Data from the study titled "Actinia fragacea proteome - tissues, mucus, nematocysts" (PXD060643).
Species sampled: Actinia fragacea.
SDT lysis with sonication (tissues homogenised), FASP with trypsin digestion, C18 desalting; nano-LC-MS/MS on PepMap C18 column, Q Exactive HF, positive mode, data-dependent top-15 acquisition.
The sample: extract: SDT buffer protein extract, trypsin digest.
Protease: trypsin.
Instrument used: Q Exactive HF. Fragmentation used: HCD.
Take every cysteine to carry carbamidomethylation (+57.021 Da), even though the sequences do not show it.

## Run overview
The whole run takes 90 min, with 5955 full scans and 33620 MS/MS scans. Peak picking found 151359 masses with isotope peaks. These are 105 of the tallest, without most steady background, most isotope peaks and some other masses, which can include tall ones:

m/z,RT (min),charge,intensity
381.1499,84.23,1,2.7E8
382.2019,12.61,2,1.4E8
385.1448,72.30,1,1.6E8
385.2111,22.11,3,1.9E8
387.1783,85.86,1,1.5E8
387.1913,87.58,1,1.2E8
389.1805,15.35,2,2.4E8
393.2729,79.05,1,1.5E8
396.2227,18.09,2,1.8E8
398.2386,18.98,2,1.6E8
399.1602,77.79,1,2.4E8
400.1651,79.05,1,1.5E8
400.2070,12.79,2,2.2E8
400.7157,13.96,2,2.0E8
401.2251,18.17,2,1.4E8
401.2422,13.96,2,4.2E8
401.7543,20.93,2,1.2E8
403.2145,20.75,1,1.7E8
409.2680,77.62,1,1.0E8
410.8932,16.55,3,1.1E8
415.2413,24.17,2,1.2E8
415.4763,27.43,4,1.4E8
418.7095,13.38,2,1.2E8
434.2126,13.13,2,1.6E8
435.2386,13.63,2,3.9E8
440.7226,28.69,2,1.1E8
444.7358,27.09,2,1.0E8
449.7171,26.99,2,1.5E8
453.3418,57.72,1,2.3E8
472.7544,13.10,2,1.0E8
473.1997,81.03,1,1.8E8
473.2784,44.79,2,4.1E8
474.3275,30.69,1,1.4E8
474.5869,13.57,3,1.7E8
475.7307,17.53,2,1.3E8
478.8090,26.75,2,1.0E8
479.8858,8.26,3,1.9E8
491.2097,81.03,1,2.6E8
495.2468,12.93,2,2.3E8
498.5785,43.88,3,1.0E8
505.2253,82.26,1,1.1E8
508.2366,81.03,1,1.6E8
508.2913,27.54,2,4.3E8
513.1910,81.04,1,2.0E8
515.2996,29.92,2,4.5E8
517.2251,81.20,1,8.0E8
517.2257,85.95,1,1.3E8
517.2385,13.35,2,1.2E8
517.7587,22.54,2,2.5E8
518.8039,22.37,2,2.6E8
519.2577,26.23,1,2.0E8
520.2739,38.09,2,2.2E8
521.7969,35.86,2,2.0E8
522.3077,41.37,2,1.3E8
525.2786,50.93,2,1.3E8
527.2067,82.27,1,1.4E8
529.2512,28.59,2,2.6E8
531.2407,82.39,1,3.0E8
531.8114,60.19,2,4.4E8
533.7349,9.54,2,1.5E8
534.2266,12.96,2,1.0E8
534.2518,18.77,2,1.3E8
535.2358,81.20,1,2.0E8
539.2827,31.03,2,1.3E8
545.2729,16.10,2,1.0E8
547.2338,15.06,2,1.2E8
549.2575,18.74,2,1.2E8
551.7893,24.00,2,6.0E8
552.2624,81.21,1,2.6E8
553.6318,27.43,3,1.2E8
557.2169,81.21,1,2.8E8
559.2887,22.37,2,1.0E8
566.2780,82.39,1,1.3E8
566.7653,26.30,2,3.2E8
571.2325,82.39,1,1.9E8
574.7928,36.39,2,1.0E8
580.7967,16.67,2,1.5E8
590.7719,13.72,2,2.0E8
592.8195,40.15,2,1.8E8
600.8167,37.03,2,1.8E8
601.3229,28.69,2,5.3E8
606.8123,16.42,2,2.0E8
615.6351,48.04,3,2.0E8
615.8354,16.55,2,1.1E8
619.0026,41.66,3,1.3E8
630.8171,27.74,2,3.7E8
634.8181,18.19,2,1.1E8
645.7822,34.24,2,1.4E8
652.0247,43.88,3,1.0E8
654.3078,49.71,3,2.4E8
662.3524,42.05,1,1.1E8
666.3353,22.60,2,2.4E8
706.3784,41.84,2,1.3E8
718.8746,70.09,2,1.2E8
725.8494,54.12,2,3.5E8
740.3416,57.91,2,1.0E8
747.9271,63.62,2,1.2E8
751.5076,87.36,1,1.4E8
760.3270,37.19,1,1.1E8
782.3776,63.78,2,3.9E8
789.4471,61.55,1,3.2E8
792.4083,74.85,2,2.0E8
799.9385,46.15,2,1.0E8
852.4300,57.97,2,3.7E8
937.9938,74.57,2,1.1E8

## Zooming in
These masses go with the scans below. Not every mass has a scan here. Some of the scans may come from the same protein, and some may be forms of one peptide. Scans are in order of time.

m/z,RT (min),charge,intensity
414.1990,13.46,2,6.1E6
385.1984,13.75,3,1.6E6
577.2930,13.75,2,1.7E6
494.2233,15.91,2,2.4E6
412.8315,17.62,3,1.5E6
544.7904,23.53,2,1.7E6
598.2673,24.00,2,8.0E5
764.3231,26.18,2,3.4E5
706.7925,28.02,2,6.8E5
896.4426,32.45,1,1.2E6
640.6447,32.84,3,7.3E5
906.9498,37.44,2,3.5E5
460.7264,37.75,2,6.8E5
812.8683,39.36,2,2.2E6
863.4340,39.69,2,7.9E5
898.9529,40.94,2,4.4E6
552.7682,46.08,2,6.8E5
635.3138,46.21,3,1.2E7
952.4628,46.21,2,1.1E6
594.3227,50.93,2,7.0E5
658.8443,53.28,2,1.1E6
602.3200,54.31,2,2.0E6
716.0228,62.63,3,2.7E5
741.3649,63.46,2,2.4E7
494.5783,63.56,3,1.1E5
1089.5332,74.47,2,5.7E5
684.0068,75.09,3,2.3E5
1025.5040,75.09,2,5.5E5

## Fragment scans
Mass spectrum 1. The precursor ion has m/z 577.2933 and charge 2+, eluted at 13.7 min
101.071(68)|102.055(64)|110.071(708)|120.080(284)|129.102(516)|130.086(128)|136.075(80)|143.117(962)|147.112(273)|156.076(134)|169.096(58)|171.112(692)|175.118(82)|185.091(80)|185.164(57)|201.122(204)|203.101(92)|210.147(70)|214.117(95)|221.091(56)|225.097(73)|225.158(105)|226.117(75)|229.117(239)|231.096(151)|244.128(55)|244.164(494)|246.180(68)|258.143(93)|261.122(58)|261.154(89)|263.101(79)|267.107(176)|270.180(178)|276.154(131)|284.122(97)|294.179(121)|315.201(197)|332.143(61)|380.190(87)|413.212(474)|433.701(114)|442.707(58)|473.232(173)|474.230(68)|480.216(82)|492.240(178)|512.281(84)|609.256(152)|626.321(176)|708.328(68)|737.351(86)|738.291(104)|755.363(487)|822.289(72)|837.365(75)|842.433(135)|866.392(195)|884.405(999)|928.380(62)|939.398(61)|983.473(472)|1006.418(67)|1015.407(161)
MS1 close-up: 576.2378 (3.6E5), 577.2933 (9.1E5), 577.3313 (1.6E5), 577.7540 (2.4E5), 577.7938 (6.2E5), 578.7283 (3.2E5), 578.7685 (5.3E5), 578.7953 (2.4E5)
Proposed peptide: GLVEENVHEK
Reliability: 99%
Peak identities:
* 147.112 = y1
* 276.154 = y2
* 413.212 = y3
* 512.281 = y4
* 626.321 = y5
* 755.363 = y6
* 884.405 = y7
* 442.707 = y7(2+)
* 983.473 = y8
* 492.240 = y8(2+)
* 171.112 = b2
* 270.180 = b3
* 129.102 = y1-H2O
* 130.086 = y1-NH3
* 258.143 = y2-H2O
* 737.351 = y6-H2O
* 866.392 = y7-H2O
* 433.701 = y7-H2O(2+)
* 143.117 = a2
* 201.122 = int. VE-CO
* 214.117 = int. NV
* 229.117 = int. VE
* 267.107 = int. HE
* 480.216 = int. ENVH
* 102.055 = immonium E
* 110.071 = immonium H

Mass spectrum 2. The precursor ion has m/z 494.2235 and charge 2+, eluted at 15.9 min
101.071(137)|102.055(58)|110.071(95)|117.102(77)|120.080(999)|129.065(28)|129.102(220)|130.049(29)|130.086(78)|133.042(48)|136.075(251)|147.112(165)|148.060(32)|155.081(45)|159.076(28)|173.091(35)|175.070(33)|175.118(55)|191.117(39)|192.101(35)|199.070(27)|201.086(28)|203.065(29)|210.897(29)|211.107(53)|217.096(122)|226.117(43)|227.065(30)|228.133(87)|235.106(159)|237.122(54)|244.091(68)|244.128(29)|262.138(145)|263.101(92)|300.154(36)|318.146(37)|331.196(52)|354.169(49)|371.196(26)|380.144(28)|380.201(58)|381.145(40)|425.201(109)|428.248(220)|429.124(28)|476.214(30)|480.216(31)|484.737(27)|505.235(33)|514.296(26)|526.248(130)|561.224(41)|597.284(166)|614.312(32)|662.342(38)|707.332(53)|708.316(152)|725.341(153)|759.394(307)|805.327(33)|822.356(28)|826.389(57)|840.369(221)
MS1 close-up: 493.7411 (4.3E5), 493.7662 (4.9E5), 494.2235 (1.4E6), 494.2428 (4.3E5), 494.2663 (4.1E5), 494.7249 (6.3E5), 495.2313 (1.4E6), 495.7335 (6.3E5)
Proposed peptide: no confident match

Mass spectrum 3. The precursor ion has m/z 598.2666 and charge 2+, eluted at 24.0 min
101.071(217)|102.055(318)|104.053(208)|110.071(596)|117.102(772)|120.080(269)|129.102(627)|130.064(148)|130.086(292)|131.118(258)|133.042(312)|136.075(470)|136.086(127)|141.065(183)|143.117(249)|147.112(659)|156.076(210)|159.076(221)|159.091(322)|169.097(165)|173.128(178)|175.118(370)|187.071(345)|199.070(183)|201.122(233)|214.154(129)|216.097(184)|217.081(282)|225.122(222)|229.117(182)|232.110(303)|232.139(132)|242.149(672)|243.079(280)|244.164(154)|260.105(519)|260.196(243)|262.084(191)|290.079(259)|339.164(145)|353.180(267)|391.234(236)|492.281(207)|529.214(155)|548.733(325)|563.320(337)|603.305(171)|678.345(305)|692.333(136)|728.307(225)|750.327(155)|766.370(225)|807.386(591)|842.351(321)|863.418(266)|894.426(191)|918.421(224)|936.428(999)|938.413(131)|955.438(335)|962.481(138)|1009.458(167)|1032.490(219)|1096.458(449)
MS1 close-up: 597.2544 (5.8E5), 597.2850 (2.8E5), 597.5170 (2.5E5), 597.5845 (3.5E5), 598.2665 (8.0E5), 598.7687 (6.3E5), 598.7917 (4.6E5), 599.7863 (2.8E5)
Proposed peptide: VCEEDATMIK
Reliability: 99%
Peak identities:
* 147.112 = y1
* 260.196 = y2
* 391.234 = y3
* 492.281 = y4
* 563.320 = y5
* 678.345 = y6
* 807.386 = y7
* 936.428 = y8
* 1096.458 = y9
* 548.733 = y9(2+)
* 260.105 = b2
* 129.102 = y1-H2O
* 130.086 = y1-NH3
* 918.421 = y8-H2O
* 232.110 = a2
* 102.055 = immonium E
* 104.053 = immonium M
* 133.042 = immonium C(cam)

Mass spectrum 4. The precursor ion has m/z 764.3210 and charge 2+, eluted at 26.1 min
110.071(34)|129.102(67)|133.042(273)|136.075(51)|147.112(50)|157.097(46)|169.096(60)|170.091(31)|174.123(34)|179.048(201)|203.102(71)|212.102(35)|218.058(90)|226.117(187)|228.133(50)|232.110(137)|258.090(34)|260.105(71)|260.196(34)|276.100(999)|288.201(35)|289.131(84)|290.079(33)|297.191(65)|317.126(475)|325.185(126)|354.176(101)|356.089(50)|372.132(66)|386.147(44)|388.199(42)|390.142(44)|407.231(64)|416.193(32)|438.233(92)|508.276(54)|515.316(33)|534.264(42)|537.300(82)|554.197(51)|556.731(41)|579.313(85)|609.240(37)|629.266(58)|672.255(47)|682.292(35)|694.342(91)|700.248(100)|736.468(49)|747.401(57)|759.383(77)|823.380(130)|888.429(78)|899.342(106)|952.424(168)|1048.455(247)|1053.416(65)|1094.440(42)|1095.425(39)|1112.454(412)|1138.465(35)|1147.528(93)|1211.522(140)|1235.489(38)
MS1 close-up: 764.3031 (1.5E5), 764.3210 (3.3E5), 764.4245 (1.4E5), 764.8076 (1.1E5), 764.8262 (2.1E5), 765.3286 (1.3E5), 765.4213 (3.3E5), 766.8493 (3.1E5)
Proposed peptide: VGCVCEEDATM[Oxidation]IK
Reliability: 90%
Peak identities:
* 147.112 = y1
* 260.196 = y2
* 407.231 = y3
* 508.276 = y4
* 579.313 = y5
* 694.342 = y6
* 823.380 = y7
* 952.424 = y8
* 1112.454 = y9
* 556.731 = y9(2+)
* 1211.522 = y10
* 157.097 = b2
* 317.126 = b3
* 416.193 = b4
* 515.316 = y5-CH4SO
* 759.383 = y7-CH4SO
* 888.429 = y8-CH4SO
* 1048.455 = y9-CH4SO
* 1094.440 = y9-H2O
* 1095.425 = y9-NH3
* 1147.528 = y10-CH4SO
* 129.102 = a2
* 289.131 = a3
* 388.199 = a4
* 133.042 = immonium C(cam)

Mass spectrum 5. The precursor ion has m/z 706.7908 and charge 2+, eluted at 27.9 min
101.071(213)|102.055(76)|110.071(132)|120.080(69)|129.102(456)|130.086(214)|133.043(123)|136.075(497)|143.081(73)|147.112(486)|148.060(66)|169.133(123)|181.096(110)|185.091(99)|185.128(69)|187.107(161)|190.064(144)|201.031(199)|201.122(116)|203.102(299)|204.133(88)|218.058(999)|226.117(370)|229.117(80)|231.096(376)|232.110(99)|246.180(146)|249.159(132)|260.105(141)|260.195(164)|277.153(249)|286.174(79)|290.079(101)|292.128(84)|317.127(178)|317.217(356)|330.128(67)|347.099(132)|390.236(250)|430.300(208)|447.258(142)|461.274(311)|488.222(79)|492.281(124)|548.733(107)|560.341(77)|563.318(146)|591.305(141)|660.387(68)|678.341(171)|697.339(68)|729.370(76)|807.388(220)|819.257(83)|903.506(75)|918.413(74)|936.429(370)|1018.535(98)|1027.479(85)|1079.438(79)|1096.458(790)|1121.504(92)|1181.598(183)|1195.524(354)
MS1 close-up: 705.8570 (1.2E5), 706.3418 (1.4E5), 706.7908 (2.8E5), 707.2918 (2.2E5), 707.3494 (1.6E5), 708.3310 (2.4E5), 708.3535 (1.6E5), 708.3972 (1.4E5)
Against scan 3, this peptide measures about 217.05 Da heavier. The peaks in common include that scan's y2, y4, y5, y6, y7, y8, y9 and y9(2+).
Proposed peptide: GCVCEEDATMIK
Reliability: 99%
Peak identities:
* 147.112 = y1
* 260.195 = y2
* 492.281 = y4
* 563.318 = y5
* 678.341 = y6
* 807.388 = y7
* 936.429 = y8
* 1096.458 = y9
* 548.733 = y9(2+)
* 1195.524 = y10
* 218.058 = b2
* 317.127 = b3
* 129.102 = y1-H2O
* 130.086 = y1-NH3
* 918.413 = y8-H2O
* 1079.438 = y9-NH3
* 190.064 = a2
* 102.055 = immonium E
* 133.043 = immonium C(cam)

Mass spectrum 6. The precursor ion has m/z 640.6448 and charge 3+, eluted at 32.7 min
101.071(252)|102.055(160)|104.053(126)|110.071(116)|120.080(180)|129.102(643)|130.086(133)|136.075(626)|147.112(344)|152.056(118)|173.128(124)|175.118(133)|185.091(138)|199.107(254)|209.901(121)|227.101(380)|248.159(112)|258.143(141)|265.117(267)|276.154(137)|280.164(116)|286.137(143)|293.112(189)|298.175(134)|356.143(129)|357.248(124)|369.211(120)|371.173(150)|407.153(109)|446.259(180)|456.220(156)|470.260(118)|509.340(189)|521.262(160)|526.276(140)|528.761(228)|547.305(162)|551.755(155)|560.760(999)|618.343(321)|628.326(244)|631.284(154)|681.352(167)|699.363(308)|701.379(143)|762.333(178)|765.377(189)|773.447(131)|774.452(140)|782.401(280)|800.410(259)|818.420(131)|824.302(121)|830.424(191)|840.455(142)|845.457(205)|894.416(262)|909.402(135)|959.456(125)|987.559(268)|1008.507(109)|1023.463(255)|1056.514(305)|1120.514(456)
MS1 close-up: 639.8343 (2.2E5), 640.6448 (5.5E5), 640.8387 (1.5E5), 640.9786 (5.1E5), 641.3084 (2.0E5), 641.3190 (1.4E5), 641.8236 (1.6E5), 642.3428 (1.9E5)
Proposed peptide: DSKPSIATPEEM[Oxidation]ATGLEK
Reliability: 99%
Peak identities:
* 147.112 = y1
* 276.154 = y2
* 446.259 = y4
* 547.305 = y5
* 618.343 = y6
* 765.377 = y7
* 894.416 = y8
* 1023.463 = y9
* 1120.514 = y10
* 560.760 = y10(2+)
* 628.326 = b6
* 699.363 = b7
* 800.410 = b8
* 129.102 = y1-H2O
* 130.086 = y1-NH3
* 258.143 = y2-H2O
* 701.379 = y7-CH4SO
* 830.424 = y8-CH4SO
* 1056.514 = y10-CH4SO
* 528.761 = y10-CH4SO(2+)
* 551.755 = y10-H2O(2+)
* 681.352 = b7-H2O
* 782.401 = b8-H2O
* 280.164 = int. PSI-H2O
* 298.175 = int. PSI
* 356.143 = int. PEE
* 369.211 = int. PSIA
* 470.260 = int. PSIAT
* 102.055 = immonium E
* 104.053 = immonium M

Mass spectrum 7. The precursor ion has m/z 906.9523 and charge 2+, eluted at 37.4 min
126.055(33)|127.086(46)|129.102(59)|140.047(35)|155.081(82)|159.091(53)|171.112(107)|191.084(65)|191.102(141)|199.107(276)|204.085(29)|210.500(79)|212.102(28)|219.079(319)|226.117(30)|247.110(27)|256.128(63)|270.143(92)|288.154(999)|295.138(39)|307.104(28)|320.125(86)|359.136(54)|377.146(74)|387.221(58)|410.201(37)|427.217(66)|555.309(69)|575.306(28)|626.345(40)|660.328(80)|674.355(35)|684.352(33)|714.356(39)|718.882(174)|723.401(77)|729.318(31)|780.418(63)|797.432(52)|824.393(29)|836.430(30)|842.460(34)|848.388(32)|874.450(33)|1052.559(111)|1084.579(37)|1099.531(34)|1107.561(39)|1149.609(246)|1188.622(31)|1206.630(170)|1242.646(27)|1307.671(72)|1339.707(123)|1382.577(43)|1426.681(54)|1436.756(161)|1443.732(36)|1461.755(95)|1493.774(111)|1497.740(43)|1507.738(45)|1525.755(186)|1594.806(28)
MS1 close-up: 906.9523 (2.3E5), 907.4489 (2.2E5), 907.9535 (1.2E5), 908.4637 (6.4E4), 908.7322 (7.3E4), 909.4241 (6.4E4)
Proposed peptide: M[Oxidation]ATGPPGTLEKPTEVPTA
Reliability: 99%
Peak identities:
* 191.102 = y2
* 288.154 = y3
* 387.221 = y4
* 714.356 = y7
* 842.460 = y8
* 1084.579 = y10
* 1242.646 = y12
* 1339.707 = y13
* 1436.756 = y14
* 718.882 = y14(2+)
* 1493.774 = y15
* 1594.806 = y16
* 219.079 = b2
* 320.125 = b3
* 377.146 = b4
* 729.318 = b8
* 1099.531 = b11
* 1426.681 = b14
* 1525.755 = b15
* 270.143 = y3-H2O
* 155.081 = b2-CH4SO
* 256.128 = b3-CH4SO
* 359.136 = b4-H2O
* 410.201 = b5-CH4SO
* 824.393 = b9-H2O
* 1461.755 = b15-CH4SO
* 1507.738 = b15-H2O
* 191.084 = a2
* 171.112 = int. PT-CO
* 199.107 = int. PT
* 427.217 = int. PTEV
* 626.345 = int. PGTLEK

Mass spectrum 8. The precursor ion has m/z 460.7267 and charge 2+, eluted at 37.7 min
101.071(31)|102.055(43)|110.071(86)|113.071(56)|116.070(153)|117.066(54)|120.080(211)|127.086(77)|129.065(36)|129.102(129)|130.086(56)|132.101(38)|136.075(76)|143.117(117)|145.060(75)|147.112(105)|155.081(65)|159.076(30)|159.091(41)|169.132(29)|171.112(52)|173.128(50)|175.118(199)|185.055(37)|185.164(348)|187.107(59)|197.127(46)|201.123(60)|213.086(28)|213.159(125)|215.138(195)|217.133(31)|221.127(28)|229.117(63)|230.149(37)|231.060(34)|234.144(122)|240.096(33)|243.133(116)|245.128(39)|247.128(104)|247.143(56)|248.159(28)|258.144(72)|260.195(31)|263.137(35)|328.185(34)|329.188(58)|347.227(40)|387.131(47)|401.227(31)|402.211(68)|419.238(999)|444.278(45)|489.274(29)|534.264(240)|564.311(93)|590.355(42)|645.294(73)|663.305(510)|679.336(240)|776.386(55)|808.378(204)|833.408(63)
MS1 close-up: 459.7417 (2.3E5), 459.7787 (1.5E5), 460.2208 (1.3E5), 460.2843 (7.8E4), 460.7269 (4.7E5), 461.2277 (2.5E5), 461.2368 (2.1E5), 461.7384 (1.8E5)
Proposed peptide: SGIEDPFR
Reliability: 99%
Peak identities:
* 175.118 = y1
* 419.238 = y3
* 534.264 = y4
* 663.305 = y5
* 776.386 = y6
* 833.408 = y7
* 145.060 = b2
* 258.144 = b3
* 401.227 = y3-H2O
* 402.211 = y3-NH3
* 645.294 = y5-H2O
* 117.066 = a2
* 230.149 = a3
* 143.117 = int. GI-CO
* 171.112 = int. GI
* 213.086 = int. DP
* 215.138 = int. IE-CO
* 217.133 = int. PF-CO
* 243.133 = int. IE
* 245.128 = int. PF
* 102.055 = immonium E
* 120.080 = immonium F

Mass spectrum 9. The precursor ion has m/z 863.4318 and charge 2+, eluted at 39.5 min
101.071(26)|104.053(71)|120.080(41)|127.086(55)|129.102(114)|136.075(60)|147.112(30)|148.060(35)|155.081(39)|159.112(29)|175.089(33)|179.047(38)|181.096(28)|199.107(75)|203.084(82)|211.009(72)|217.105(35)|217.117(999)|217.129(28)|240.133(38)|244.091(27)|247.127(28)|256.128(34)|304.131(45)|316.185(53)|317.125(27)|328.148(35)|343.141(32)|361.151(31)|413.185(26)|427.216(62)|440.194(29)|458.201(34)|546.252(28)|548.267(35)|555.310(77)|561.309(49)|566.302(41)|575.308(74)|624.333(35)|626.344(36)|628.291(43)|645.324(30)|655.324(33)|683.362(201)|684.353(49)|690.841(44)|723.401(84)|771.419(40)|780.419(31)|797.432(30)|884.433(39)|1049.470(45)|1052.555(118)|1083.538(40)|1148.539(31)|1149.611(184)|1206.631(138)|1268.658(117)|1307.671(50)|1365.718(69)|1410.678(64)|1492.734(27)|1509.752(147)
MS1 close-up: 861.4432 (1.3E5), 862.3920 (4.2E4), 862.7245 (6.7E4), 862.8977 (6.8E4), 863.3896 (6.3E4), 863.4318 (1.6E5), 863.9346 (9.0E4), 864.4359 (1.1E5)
Proposed peptide: MATGPPGTLEKPTEVPT
Reliability: 90%
Peak identities:
* 217.117 = y2
* 316.185 = y3
* 771.419 = y7
* 1268.658 = y12
* 1365.718 = y13
* 683.362 = y13(2+)
* 203.084 = b2
* 304.131 = b3
* 361.151 = b4
* 458.201 = b5
* 1083.538 = b11
* 1410.678 = b14
* 1509.752 = b15
* 199.107 = y2-H2O
* 427.216 = y4-H2O
* 343.141 = b4-H2O
* 440.194 = b5-H2O
* 1492.734 = b15-NH3
* 175.089 = a2
* 127.086 = int. GP-CO
* 155.081 = int. GP
* 256.128 = int. TGP
* 328.148 = int. PTE
* 626.344 = int. PGTLEK
* 104.053 = immonium M

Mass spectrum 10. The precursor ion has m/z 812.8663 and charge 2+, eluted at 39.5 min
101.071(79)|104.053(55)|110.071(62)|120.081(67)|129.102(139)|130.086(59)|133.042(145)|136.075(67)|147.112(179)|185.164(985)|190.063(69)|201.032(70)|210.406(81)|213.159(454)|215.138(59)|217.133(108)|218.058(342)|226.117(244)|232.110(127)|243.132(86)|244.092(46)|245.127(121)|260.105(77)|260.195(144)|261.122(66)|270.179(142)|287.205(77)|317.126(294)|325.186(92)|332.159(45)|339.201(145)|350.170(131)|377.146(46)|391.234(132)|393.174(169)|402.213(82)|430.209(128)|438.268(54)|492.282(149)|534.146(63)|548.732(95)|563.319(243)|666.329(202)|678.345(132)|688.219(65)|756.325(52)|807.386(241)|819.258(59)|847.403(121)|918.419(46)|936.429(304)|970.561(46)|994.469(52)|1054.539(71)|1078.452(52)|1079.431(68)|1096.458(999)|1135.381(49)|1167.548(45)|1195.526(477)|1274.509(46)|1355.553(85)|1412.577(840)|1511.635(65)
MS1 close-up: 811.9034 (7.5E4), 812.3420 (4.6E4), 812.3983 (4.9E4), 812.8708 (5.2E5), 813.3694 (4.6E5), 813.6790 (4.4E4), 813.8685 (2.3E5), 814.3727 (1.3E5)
Relative to scan 5, the neutral mass is about 212.15 Da heavier. Shared peaks include that scan's y4, y5, y6, y7, y8, y9, y9(2+) and y10. Moved by the same mass: scan 5's b2 to 430.209 (b4 here).
Proposed peptide: IVGCVCEEDATMIK
Reliability: 99%
Peak identities:
* 147.112 = y1
* 260.195 = y2
* 391.234 = y3
* 492.282 = y4
* 563.319 = y5
* 678.345 = y6
* 807.386 = y7
* 936.429 = y8
* 1096.458 = y9
* 548.732 = y9(2+)
* 1195.526 = y10
* 1355.553 = y11
* 1412.577 = y12
* 1511.635 = y13
* 756.325 = y13(2+)
* 213.159 = b2
* 270.179 = b3
* 430.209 = b4
* 129.102 = y1-H2O
* 130.086 = y1-NH3
* 918.419 = y8-H2O
* 1078.452 = y9-H2O
* 1079.431 = y9-NH3
* 185.164 = a2
* 402.213 = a4
* 190.063 = int. GC-CO
* 218.058 = int. GC
* 232.110 = int. CV-CO
* 260.105 = int. CV
* 317.126 = int. VGC
* 534.146 = int. CEED
* 104.053 = immonium M
* 133.042 = immonium C(cam)

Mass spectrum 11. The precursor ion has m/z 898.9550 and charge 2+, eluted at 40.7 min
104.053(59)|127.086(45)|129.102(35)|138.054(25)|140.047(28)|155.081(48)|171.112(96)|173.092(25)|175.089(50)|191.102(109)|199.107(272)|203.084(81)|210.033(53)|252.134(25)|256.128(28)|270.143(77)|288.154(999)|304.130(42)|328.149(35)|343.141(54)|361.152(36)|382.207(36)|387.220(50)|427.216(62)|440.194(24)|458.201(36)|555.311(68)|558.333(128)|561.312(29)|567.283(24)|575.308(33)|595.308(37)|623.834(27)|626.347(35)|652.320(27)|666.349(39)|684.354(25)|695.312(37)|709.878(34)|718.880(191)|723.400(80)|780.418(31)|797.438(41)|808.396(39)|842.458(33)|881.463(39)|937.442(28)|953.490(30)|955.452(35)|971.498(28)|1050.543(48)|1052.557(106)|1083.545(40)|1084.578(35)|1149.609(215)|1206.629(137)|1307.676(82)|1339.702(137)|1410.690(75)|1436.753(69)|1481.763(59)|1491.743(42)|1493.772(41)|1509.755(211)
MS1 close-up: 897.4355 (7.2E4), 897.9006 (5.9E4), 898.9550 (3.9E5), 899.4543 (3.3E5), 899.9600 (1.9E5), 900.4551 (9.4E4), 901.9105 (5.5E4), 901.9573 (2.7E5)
Compared with scan 7, the neutral mass is about 15.99 Da lighter. Shared peaks include scan 7's y3, y4, y8, y10, y13, y14, y14(2+) and y15. Shifted by that mass: scan 7's b2 to 203.084, b3 to 304.130, b4 to 361.152, b11 to 1083.545, b14 to 1410.690.
Proposed peptide: MATGPPGTLEKPTEVPTA
Reliability: 99%
Peak identities:
* 191.102 = y2
* 288.154 = y3
* 387.220 = y4
* 842.458 = y8
* 971.498 = y9
* 1084.578 = y10
* 1339.702 = y13
* 1436.753 = y14
* 718.880 = y14(2+)
* 1493.772 = y15
* 203.084 = b2
* 304.130 = b3
* 361.152 = b4
* 458.201 = b5
* 955.452 = b10
* 1083.545 = b11
* 1410.690 = b14
* 1509.755 = b15
* 173.092 = y2-H2O
* 270.143 = y3-H2O
* 953.490 = y9-H2O
* 709.878 = y14-H2O(2+)
* 343.141 = b4-H2O
* 440.194 = b5-H2O
* 695.312 = b8-H2O
* 808.396 = b9-H2O
* 937.442 = b10-H2O
* 1491.743 = b15-H2O
* 175.089 = a2
* 1481.763 = a15
* 127.086 = int. GP-CO
* 155.081 = int. GP
* 171.112 = int. PT-CO
* 199.107 = int. PT
* 252.134 = int. GPP
* 256.128 = int. TGP
* 328.149 = int. PTE
* 427.216 = int. PTEV
* 595.308 = int. PPGTLE
* 626.347 = int. PGTLEK
* 104.053 = immonium M

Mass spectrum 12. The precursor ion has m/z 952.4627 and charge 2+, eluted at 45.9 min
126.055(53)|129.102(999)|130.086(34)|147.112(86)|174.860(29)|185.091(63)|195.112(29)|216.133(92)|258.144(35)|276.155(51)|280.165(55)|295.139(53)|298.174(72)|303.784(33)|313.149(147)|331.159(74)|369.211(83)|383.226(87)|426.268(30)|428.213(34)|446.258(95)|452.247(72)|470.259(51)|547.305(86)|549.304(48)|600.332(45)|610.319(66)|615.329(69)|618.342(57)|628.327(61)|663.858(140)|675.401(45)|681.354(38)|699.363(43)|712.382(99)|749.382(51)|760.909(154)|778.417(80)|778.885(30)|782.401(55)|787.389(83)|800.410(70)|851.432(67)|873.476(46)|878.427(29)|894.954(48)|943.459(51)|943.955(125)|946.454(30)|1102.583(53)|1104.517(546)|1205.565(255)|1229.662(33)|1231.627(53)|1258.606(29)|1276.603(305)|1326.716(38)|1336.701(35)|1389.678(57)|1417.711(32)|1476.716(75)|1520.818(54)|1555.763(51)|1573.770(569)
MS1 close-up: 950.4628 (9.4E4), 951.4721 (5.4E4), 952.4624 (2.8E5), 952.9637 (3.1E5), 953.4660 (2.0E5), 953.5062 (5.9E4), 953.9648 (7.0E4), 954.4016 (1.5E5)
Compared with scan 6, the neutral mass is about 16.00 Da lighter. The peaks in common include scan 6's b6, b7, b8, y1, y2, y4, y5 and y6. Moved by the same mass: that scan's y7 to 749.382, y8 to 878.427, y10 to 1104.517.
Proposed peptide: DSKPSIATPEEMATGLEK
Reliability: 99%
Peak identities:
* 147.112 = y1
* 276.155 = y2
* 446.258 = y4
* 547.305 = y5
* 618.342 = y6
* 749.382 = y7
* 878.427 = y8
* 1104.517 = y10
* 1205.565 = y11
* 1276.603 = y12
* 1389.678 = y13
* 1476.716 = y14
* 1573.770 = y15
* 787.389 = y15(2+)
* 851.432 = y16(2+)
* 894.954 = y17(2+)
* 331.159 = b3
* 428.213 = b4
* 628.327 = b6
* 699.363 = b7
* 800.410 = b8
* 129.102 = y1-H2O
* 130.086 = y1-NH3
* 258.144 = y2-H2O
* 600.332 = y6-H2O
* 1555.763 = y15-H2O
* 313.149 = b3-H2O
* 610.319 = b6-H2O
* 681.354 = b7-H2O
* 782.401 = b8-H2O
* 943.459 = precursor-H2O(2+)
* 943.955 = precursor-NH3(2+)
* 185.091 = int. PS
* 216.133 = int. SK
* 280.165 = int. PSI-H2O
* 298.174 = int. PSI
* 369.211 = int. PSIA
* 383.226 = int. IATP
* 426.268 = int. KPSI
* 470.259 = int. PSIAT

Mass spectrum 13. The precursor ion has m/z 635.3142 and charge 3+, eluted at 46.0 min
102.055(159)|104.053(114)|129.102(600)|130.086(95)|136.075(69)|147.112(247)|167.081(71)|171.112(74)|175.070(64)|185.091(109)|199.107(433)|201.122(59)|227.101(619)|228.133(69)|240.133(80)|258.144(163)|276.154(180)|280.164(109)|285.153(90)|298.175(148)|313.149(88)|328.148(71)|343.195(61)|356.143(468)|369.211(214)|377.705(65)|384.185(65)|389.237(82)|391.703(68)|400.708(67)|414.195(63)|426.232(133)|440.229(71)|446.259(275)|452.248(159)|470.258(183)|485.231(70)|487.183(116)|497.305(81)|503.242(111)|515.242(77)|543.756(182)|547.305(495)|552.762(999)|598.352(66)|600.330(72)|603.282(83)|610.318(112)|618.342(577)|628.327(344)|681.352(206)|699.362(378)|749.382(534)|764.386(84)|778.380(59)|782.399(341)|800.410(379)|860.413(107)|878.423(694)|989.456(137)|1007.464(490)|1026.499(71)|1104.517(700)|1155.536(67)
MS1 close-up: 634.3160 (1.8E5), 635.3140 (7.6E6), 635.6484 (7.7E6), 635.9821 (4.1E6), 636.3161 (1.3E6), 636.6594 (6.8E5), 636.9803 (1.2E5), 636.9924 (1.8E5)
Same neutral mass as scan 12, at another charge and at about the same time. The peaks in common include that scan's y1, y2, y4, y5, y6, y7, y8 and y10.
Proposed peptide: DSKPSIATPEEMATGLEK
Reliability: 99%
Peak identities:
* 147.112 = y1
* 276.154 = y2
* 389.237 = y3
* 446.259 = y4
* 547.305 = y5
* 618.342 = y6
* 749.382 = y7
* 878.423 = y8
* 1007.464 = y9
* 1104.517 = y10
* 552.762 = y10(2+)
* 603.282 = y11(2+)
* 515.242 = b5
* 628.327 = b6
* 699.362 = b7
* 800.410 = b8
* 400.708 = b8(2+)
* 1026.499 = b10
* 1155.536 = b11
* 129.102 = y1-H2O
* 130.086 = y1-NH3
* 258.144 = y2-H2O
* 600.330 = y6-H2O
* 860.413 = y8-H2O
* 989.456 = y9-H2O
* 543.756 = y10-H2O(2+)
* 778.380 = y15-H2O(2+)
* 313.149 = b3-H2O
* 610.318 = b6-H2O
* 681.352 = b7-H2O
* 782.399 = b8-H2O
* 391.703 = b8-H2O(2+)
* 440.229 = b9-H2O(2+)
* 175.070 = a2
* 167.081 = int. PS-H2O
* 171.112 = int. GL
* 185.091 = int. PS
* 199.107 = int. TP
* 201.122 = int. SI
* 227.101 = int. PE
* 280.164 = int. PSI-H2O
* 298.175 = int. PSI
* 328.148 = int. TPE
* 343.195 = int. ATGL
* 356.143 = int. PEE
* 369.211 = int. PSIA
* 470.258 = int. PSIAT
* 487.183 = int. PEEM
* 102.055 = immonium E
* 104.053 = immonium M

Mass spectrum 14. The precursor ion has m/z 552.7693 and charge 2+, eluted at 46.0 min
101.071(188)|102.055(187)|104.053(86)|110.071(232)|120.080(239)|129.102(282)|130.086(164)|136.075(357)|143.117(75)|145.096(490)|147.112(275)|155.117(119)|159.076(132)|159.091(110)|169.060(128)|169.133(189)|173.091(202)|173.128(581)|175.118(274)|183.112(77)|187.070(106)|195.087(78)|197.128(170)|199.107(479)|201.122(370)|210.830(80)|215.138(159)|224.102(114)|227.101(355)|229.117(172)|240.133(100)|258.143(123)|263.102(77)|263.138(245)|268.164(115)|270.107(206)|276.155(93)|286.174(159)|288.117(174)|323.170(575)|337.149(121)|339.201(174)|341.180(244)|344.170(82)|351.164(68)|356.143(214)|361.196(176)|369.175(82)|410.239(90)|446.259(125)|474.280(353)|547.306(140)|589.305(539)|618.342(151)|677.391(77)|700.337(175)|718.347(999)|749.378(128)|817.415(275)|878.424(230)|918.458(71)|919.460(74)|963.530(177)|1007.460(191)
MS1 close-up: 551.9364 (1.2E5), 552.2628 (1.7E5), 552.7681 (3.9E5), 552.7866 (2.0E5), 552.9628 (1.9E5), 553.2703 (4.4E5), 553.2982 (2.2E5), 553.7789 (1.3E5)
Relative to scan 12, the neutral mass is about 799.39 Da lighter. Recurring here: scan 12's y1, y2, y4, y5, y6, y7 and y8.
Proposed peptide: PEEMATGLEK
Reliability: 90%
Peak identities:
* 147.112 = y1
* 276.155 = y2
* 446.259 = y4
* 547.306 = y5
* 618.342 = y6
* 749.378 = y7
* 878.424 = y8
* 1007.460 = y9
* 227.101 = b2
* 356.143 = b3
* 129.102 = y1-H2O
* 130.086 = y1-NH3
* 258.143 = y2-H2O
* 199.107 = a2
* 102.055 = immonium E
* 104.053 = immonium M

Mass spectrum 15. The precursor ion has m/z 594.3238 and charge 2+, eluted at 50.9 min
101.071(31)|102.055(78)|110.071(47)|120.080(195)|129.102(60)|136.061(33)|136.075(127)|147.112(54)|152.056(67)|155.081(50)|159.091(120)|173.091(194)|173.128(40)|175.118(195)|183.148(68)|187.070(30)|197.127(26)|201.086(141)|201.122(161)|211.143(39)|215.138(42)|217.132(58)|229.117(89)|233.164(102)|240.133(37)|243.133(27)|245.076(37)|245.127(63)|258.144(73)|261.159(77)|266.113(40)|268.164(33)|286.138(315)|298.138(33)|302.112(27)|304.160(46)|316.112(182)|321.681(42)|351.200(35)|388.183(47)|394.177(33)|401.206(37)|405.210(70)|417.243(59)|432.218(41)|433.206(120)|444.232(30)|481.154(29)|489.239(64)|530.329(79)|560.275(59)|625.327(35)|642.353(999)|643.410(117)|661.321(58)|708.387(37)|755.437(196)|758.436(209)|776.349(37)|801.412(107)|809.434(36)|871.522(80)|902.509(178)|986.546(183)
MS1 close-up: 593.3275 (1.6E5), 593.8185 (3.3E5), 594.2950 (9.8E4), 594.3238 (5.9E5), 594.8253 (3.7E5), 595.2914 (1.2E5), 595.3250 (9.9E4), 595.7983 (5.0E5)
Proposed peptide: GDIFIPIQER
Reliability: 99%
Peak identities:
* 175.118 = y1
* 304.160 = y2
* 432.218 = y3
* 642.353 = y5
* 321.681 = y5(2+)
* 755.437 = y6
* 902.509 = y7
* 286.138 = b3
* 433.206 = b4
* 625.327 = b6-H2O
* 258.144 = a3
* 405.210 = a4
* 183.148 = int. IP-CO
* 201.122 = int. DI-CO
* 211.143 = int. IP
* 229.117 = int. DI
* 233.164 = int. IF-CO
* 261.159 = int. IF
* 101.071 = immonium Q
* 102.055 = immonium E
* 120.080 = immonium F

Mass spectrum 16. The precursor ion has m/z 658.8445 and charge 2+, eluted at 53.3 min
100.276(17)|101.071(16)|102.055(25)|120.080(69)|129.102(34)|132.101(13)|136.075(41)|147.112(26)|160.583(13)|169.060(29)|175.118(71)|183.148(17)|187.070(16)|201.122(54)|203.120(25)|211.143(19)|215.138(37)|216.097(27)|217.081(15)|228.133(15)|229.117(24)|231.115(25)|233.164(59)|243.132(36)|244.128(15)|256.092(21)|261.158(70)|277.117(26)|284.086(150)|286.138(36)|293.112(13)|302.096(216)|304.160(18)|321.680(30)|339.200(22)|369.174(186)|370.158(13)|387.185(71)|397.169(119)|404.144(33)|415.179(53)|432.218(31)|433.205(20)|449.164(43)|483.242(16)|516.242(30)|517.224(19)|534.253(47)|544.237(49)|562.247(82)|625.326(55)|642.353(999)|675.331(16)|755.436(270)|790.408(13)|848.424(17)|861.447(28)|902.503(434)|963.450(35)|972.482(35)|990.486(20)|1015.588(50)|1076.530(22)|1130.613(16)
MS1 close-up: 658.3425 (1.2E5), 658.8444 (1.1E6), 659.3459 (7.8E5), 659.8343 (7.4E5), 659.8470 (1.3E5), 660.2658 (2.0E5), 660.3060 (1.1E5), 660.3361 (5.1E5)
Compared with scan 15, the neutral mass is about 129.04 Da heavier. Shared peaks include that scan's y1, y2, y3, y5, y5(2+), y6 and y7. Shifted by that mass: that scan's b3 to 415.179 (b4 here), b4 to 562.247 (b5 here).
Proposed peptide: EGDIFIPIQER
Reliability: 99%
Peak identities:
* 175.118 = y1
* 304.160 = y2
* 432.218 = y3
* 642.353 = y5
* 321.680 = y5(2+)
* 755.436 = y6
* 902.503 = y7
* 1015.588 = y8
* 1130.613 = y9
* 187.070 = b2
* 302.096 = b3
* 415.179 = b4
* 562.247 = b5
* 675.331 = b6
* 625.326 = y5-NH3
* 169.060 = b2-H2O
* 284.086 = b3-H2O
* 397.169 = b4-H2O
* 544.237 = b5-H2O
* 102.055 = a1
* 387.185 = a4
* 534.253 = a5
* 183.148 = int. IP-CO
* 201.122 = int. DI-CO
* 211.143 = int. IP
* 229.117 = int. DI
* 233.164 = int. IF-CO
* 261.158 = int. IF
* 286.138 = int. GDI
* 339.200 = int. PIQ
* 433.205 = int. GDIF
* 101.071 = immonium Q
* 120.080 = immonium F

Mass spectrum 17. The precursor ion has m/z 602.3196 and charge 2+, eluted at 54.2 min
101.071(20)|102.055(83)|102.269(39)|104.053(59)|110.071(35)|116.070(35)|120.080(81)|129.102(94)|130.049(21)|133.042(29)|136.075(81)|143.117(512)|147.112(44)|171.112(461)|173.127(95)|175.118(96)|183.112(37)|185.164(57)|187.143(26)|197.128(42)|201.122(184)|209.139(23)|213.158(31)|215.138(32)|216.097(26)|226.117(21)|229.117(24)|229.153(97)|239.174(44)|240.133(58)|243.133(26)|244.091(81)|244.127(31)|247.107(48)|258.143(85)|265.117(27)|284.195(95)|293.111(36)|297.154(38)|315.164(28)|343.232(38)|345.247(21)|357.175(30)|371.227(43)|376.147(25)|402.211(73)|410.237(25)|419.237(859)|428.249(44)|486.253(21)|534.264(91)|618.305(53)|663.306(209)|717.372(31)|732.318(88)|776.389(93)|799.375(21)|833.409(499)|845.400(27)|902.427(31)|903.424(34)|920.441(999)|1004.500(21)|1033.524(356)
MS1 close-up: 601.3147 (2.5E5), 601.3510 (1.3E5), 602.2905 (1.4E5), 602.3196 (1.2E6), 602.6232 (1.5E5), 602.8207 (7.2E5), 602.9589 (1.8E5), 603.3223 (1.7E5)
Compared with scan 8, this peptide measures about 283.19 Da heavier. Recurring here: that scan's y1, y3, y4, y5, y6 and y7. Shifted by that mass: that scan's b2 to 428.249 (b5 here).
Proposed peptide: AVISGIEDPFR
Reliability: 99%
Peak identities:
* 175.118 = y1
* 419.237 = y3
* 534.264 = y4
* 663.306 = y5
* 776.389 = y6
* 833.409 = y7
* 920.441 = y8
* 1033.524 = y9
* 171.112 = b2
* 284.195 = b3
* 371.227 = b4
* 428.249 = b5
* 402.211 = y3-NH3
* 902.427 = y8-H2O
* 410.237 = b5-H2O
* 143.117 = a2
* 343.232 = a4
* 173.127 = int. IS-CO
* 183.112 = int. IS-H2O
* 185.164 = int. VI-CO
* 201.122 = int. IS
* 213.158 = int. VI
* 215.138 = int. IE-CO
* 240.133 = int. ISG-H2O
* 243.133 = int. IE
* 258.143 = int. ISG
* 102.055 = immonium E
* 120.080 = immonium F
* 903.424 = y8-H2O 13C

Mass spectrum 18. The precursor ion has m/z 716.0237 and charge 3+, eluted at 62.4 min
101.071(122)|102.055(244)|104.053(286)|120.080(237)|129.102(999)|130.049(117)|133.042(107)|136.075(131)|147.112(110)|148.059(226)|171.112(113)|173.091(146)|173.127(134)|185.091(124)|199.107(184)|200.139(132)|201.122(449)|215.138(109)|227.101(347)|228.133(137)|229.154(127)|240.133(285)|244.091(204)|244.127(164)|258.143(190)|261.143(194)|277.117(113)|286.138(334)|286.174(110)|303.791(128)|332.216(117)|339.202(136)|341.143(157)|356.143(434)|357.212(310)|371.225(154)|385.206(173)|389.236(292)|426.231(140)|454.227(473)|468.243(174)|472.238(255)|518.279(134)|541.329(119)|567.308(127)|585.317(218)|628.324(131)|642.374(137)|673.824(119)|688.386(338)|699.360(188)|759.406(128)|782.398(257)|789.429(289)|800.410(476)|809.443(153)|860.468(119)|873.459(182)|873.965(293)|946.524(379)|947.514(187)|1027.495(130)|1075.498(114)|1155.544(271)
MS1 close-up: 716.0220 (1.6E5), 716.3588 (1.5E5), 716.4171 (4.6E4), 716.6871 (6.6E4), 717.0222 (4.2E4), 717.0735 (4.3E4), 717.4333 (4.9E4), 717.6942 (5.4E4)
Relative to scan 13, the neutral mass is about 242.13 Da heavier. Shared peaks include scan 13's b6, b7, b8 and b11. Moved by the same mass: that scan's y1 to 389.236 (y3 here), y2 to 518.279 (y4 here), y4 to 688.386 (y6 here), y5 to 789.429 (y7 here), y6 to 860.468 (y8 here).
Proposed peptide: DSKPSIATPEEMATGLEKLE
Reliability: 98%
Peak identities:
* 148.059 = y1
* 261.143 = y2
* 389.236 = y3
* 518.279 = y4
* 688.386 = y6
* 789.429 = y7
* 860.468 = y8
* 673.824 = y12(2+)
* 628.324 = b6
* 699.360 = b7
* 800.410 = b8
* 1155.544 = b11
* 130.049 = y1-H2O
* 371.225 = y3-H2O
* 782.398 = b8-H2O
* 286.174 = int. IAT
* 356.143 = int. PEE
* 567.308 = int. PSIATP
* 102.055 = immonium E
* 104.053 = immonium M

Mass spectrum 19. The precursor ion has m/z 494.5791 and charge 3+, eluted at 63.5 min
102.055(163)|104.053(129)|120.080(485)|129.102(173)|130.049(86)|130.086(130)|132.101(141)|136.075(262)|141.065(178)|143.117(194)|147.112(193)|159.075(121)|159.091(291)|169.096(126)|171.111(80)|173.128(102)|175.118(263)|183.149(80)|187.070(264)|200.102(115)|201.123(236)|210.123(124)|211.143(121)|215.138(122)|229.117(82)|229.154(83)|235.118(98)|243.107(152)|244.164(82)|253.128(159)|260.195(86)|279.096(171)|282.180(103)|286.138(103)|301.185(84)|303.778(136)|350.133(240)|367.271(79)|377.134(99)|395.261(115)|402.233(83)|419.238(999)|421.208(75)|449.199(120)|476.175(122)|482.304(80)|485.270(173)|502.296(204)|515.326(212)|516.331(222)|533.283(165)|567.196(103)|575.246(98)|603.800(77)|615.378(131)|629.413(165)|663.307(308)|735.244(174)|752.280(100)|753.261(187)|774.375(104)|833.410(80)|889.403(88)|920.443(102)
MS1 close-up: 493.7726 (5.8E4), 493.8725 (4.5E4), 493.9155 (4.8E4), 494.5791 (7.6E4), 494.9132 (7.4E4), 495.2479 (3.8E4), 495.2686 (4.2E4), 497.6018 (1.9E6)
Relative to scan 17, this peptide measures about 278.09 Da heavier. Shared peaks include scan 17's y1, y3, y5, y7 and y8. Moved by the same mass: scan 17's b2 to 449.199 (b4 here).
Proposed peptide: YDAVISGIEDPFR
Reliability: 99%
Peak identities:
* 175.118 = y1
* 419.238 = y3
* 210.123 = y3(2+)
* 663.307 = y5
* 833.410 = y7
* 920.443 = y8
* 279.096 = b2
* 350.133 = b3
* 449.199 = b4
* 421.208 = a4
* 286.138 = int. DAV
* 102.055 = immonium E
* 120.080 = immonium F
* 136.075 = immonium Y

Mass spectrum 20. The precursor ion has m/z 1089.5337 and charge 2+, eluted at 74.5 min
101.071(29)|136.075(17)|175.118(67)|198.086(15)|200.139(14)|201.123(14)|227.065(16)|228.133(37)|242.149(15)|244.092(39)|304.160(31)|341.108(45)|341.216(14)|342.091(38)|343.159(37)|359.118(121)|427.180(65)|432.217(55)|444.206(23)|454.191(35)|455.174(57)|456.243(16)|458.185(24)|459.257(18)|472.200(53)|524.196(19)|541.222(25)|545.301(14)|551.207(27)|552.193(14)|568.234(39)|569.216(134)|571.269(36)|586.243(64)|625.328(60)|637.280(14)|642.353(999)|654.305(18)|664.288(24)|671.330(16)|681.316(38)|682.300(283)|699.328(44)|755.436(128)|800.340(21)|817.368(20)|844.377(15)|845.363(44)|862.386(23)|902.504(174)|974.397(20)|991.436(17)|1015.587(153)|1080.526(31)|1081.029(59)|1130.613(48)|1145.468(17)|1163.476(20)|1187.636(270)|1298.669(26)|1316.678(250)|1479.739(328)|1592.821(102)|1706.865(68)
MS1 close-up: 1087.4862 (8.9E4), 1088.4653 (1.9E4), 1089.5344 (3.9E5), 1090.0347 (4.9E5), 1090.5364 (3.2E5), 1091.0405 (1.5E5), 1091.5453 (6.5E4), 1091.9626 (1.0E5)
Against scan 16, the neutral mass is about 861.38 Da heavier. Shared peaks include that scan's y1, y2, y3, y5, y6, y7, y8 and y9. Shifted by that mass: that scan's b3 to 1163.476 (b10 here).
Proposed peptide: QDDLNLYEGDIFIPIQER
Reliability: 99%
Peak identities:
* 175.118 = y1
* 304.160 = y2
* 432.217 = y3
* 545.301 = y4
* 642.353 = y5
* 755.436 = y6
* 902.504 = y7
* 1015.587 = y8
* 1130.613 = y9
* 1187.636 = y10
* 1316.678 = y11
* 1479.739 = y12
* 1592.821 = y13
* 1706.865 = y14
* 244.092 = b2
* 359.118 = b3
* 472.200 = b4
* 586.243 = b5
* 699.328 = b6
* 862.386 = b7
* 991.436 = b8
* 1163.476 = b10
* 625.328 = y5-NH3
* 1298.669 = y11-H2O
* 227.065 = b2-NH3
* 341.108 = b3-H2O
* 342.091 = b3-NH3
* 454.191 = b4-H2O
* 455.174 = b4-NH3
* 568.234 = b5-H2O
* 569.216 = b5-NH3
* 681.316 = b6-H2O
* 682.300 = b6-NH3
* 844.377 = b7-H2O
* 845.363 = b7-NH3
* 974.397 = b8-NH3
* 1145.468 = b10-H2O
* 101.071 = a1
* 444.206 = a4
* 671.330 = a6
* 1080.526 = precursor-H2O(2+)
* 1081.029 = precursor-NH3(2+)
* 200.139 = int. LN-CO
* 228.133 = int. LN
* 242.149 = int. IQ
* 341.216 = int. LNL
* 343.159 = int. DLN
* 456.243 = int. DLNL
* 458.185 = int. DDLN
* 136.075 = immonium Y

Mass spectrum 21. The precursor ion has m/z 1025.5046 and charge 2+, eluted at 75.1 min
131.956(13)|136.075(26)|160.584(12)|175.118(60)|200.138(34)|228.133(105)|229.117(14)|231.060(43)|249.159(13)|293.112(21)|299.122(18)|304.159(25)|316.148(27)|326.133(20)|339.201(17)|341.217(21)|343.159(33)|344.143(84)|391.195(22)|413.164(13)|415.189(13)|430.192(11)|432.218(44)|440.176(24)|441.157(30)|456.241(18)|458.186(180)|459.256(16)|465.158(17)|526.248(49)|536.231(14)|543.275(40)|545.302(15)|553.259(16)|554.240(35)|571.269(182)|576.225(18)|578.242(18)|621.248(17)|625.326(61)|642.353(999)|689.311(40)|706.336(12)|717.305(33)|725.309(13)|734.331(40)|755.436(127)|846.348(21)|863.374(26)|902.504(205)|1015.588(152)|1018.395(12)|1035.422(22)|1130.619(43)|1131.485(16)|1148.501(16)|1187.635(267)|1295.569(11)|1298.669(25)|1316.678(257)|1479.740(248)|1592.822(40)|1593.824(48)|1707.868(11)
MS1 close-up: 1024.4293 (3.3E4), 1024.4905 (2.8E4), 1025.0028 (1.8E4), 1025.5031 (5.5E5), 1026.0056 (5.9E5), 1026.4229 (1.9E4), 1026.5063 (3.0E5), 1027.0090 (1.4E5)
Compared with scan 20, this peptide measures about 128.06 Da lighter. Shared peaks include scan 20's y6, y7, y8, y9, y10, y11, y12 and y13. Shifted by that mass: scan 20's b3 to 231.060 (b2 here), b4 to 344.143 (b3 here), b5 to 458.186 (b4 here), b6 to 571.269 (b5 here), b7 to 734.331 (b6 here).
Proposed peptide: DDLNLYEGDIFIPIQER
Reliability: 99%
Peak identities:
* 175.118 = y1
* 304.159 = y2
* 432.218 = y3
* 545.302 = y4
* 642.353 = y5
* 755.436 = y6
* 902.504 = y7
* 1015.588 = y8
* 1130.619 = y9
* 1187.635 = y10
* 1316.678 = y11
* 1479.740 = y12
* 1592.822 = y13
* 231.060 = b2
* 344.143 = b3
* 458.186 = b4
* 571.269 = b5
* 734.331 = b6
* 863.374 = b7
* 1035.422 = b9
* 1148.501 = b10
* 1295.569 = b11
* 415.189 = y3-NH3
* 625.326 = y5-NH3
* 1298.669 = y11-H2O
* 326.133 = b3-H2O
* 440.176 = b4-H2O
* 441.157 = b4-NH3
* 553.259 = b5-H2O
* 554.240 = b5-NH3
* 717.305 = b6-NH3
* 846.348 = b7-NH3
* 1018.395 = b9-NH3
* 1131.485 = b10-NH3
* 316.148 = a3
* 430.192 = a4
* 543.275 = a5
* 706.336 = a6
* 200.138 = int. LN-CO
* 228.133 = int. LN
* 229.117 = int. DL
* 293.112 = int. YE
* 339.201 = int. PIQ
* 341.217 = int. LNL
* 343.159 = int. DLN
* 391.195 = int. NLY
* 456.241 = int. DLNL
* 465.158 = int. YEGD
* 136.075 = immonium Y
* 1593.824 = y13 13C

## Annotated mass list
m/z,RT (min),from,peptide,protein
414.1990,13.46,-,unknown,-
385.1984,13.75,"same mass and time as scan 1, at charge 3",GLVEENVHEK,Metalloendopeptidase (A0A6P8HAS9)
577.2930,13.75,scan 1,GLVEENVHEK,Metalloendopeptidase (A0A6P8HAS9)
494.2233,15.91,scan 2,unknown,-
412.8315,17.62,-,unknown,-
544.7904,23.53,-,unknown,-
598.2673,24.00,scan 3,VCEEDATMIK,"Cytochrome c oxidase subunit 5B, mitochondrial-like (A0A6P8HW62)"
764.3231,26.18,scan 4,VGCVCEEDATM[Oxidation]IK,"Cytochrome c oxidase subunit 5B, mitochondrial-like (A0A6P8HW62)"
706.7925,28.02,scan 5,GCVCEEDATMIK,"Cytochrome c oxidase subunit 5B, mitochondrial-like (A0A6P8HW62)"
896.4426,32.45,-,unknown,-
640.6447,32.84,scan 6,DSKPSIATPEEM[Oxidation]ATGLEK,"Cytochrome c oxidase subunit 5B, mitochondrial-like (A0A6P8HW62)"
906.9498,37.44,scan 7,M[Oxidation]ATGPPGTLEKPTEVPTA,"Cytochrome c oxidase subunit 5B, mitochondrial-like (A0A6P8HW62)"
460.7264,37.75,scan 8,SGIEDPFR,"Cytochrome c oxidase subunit 5B, mitochondrial-like (A0A6P8HW62)"
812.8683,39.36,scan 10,IVGCVCEEDATMIK,"Cytochrome c oxidase subunit 5B, mitochondrial-like (A0A6P8HW62)"
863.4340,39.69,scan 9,MATGPPGTLEKPTEVPT,"Cytochrome c oxidase subunit 5B, mitochondrial-like (A0A6P8HW62)"
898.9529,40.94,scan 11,MATGPPGTLEKPTEVPTA,"Cytochrome c oxidase subunit 5B, mitochondrial-like (A0A6P8HW62)"
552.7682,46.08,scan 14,PEEMATGLEK,"Cytochrome c oxidase subunit 5B, mitochondrial-like (A0A6P8HW62)"
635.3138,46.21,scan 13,DSKPSIATPEEMATGLEK,"Cytochrome c oxidase subunit 5B, mitochondrial-like (A0A6P8HW62)"
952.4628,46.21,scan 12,DSKPSIATPEEMATGLEK,"Cytochrome c oxidase subunit 5B, mitochondrial-like (A0A6P8HW62)"
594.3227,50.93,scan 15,GDIFIPIQER,Metalloendopeptidase (A0A6P8HAS9)
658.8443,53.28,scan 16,EGDIFIPIQER,Metalloendopeptidase (A0A6P8HAS9)
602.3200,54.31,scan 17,AVISGIEDPFR,"Cytochrome c oxidase subunit 5B, mitochondrial-like (A0A6P8HW62)"
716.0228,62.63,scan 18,DSKPSIATPEEMATGLEKLE,"Cytochrome c oxidase subunit 5B, mitochondrial-like (A0A6P8HW62)"
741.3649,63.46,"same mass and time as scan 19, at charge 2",YDAVISGIEDPFR,"Cytochrome c oxidase subunit 5B, mitochondrial-like (A0A6P8HW62)"
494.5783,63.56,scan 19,YDAVISGIEDPFR,"Cytochrome c oxidase subunit 5B, mitochondrial-like (A0A6P8HW62)"
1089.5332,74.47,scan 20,QDDLNLYEGDIFIPIQER,Metalloendopeptidase (A0A6P8HAS9)
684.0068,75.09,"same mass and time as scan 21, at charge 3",DDLNLYEGDIFIPIQER,Metalloendopeptidase (A0A6P8HAS9)
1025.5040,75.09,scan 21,DDLNLYEGDIFIPIQER,Metalloendopeptidase (A0A6P8HAS9)

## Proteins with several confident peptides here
- Scans 1, 15, 16, 20 and 21: 5 peptides of Metalloendopeptidase (LOC116287250, A0A6P8HAS9, Actinia tenebrosa). These scans cover residues 31-40 and 47-64 of its 659 residues.
- Scans 3, 4, 5, 6, 7, 8, 9, 10, 11, 12, 13, 14, 17, 18 and 19: 12 peptides of Cytochrome c oxidase subunit 5B, mitochondrial-like (LOC116293576, A0A6P8HW62, Actinia tenebrosa). These scans cover residues 39-71, 74-91 and 96-109 of its 139 residues.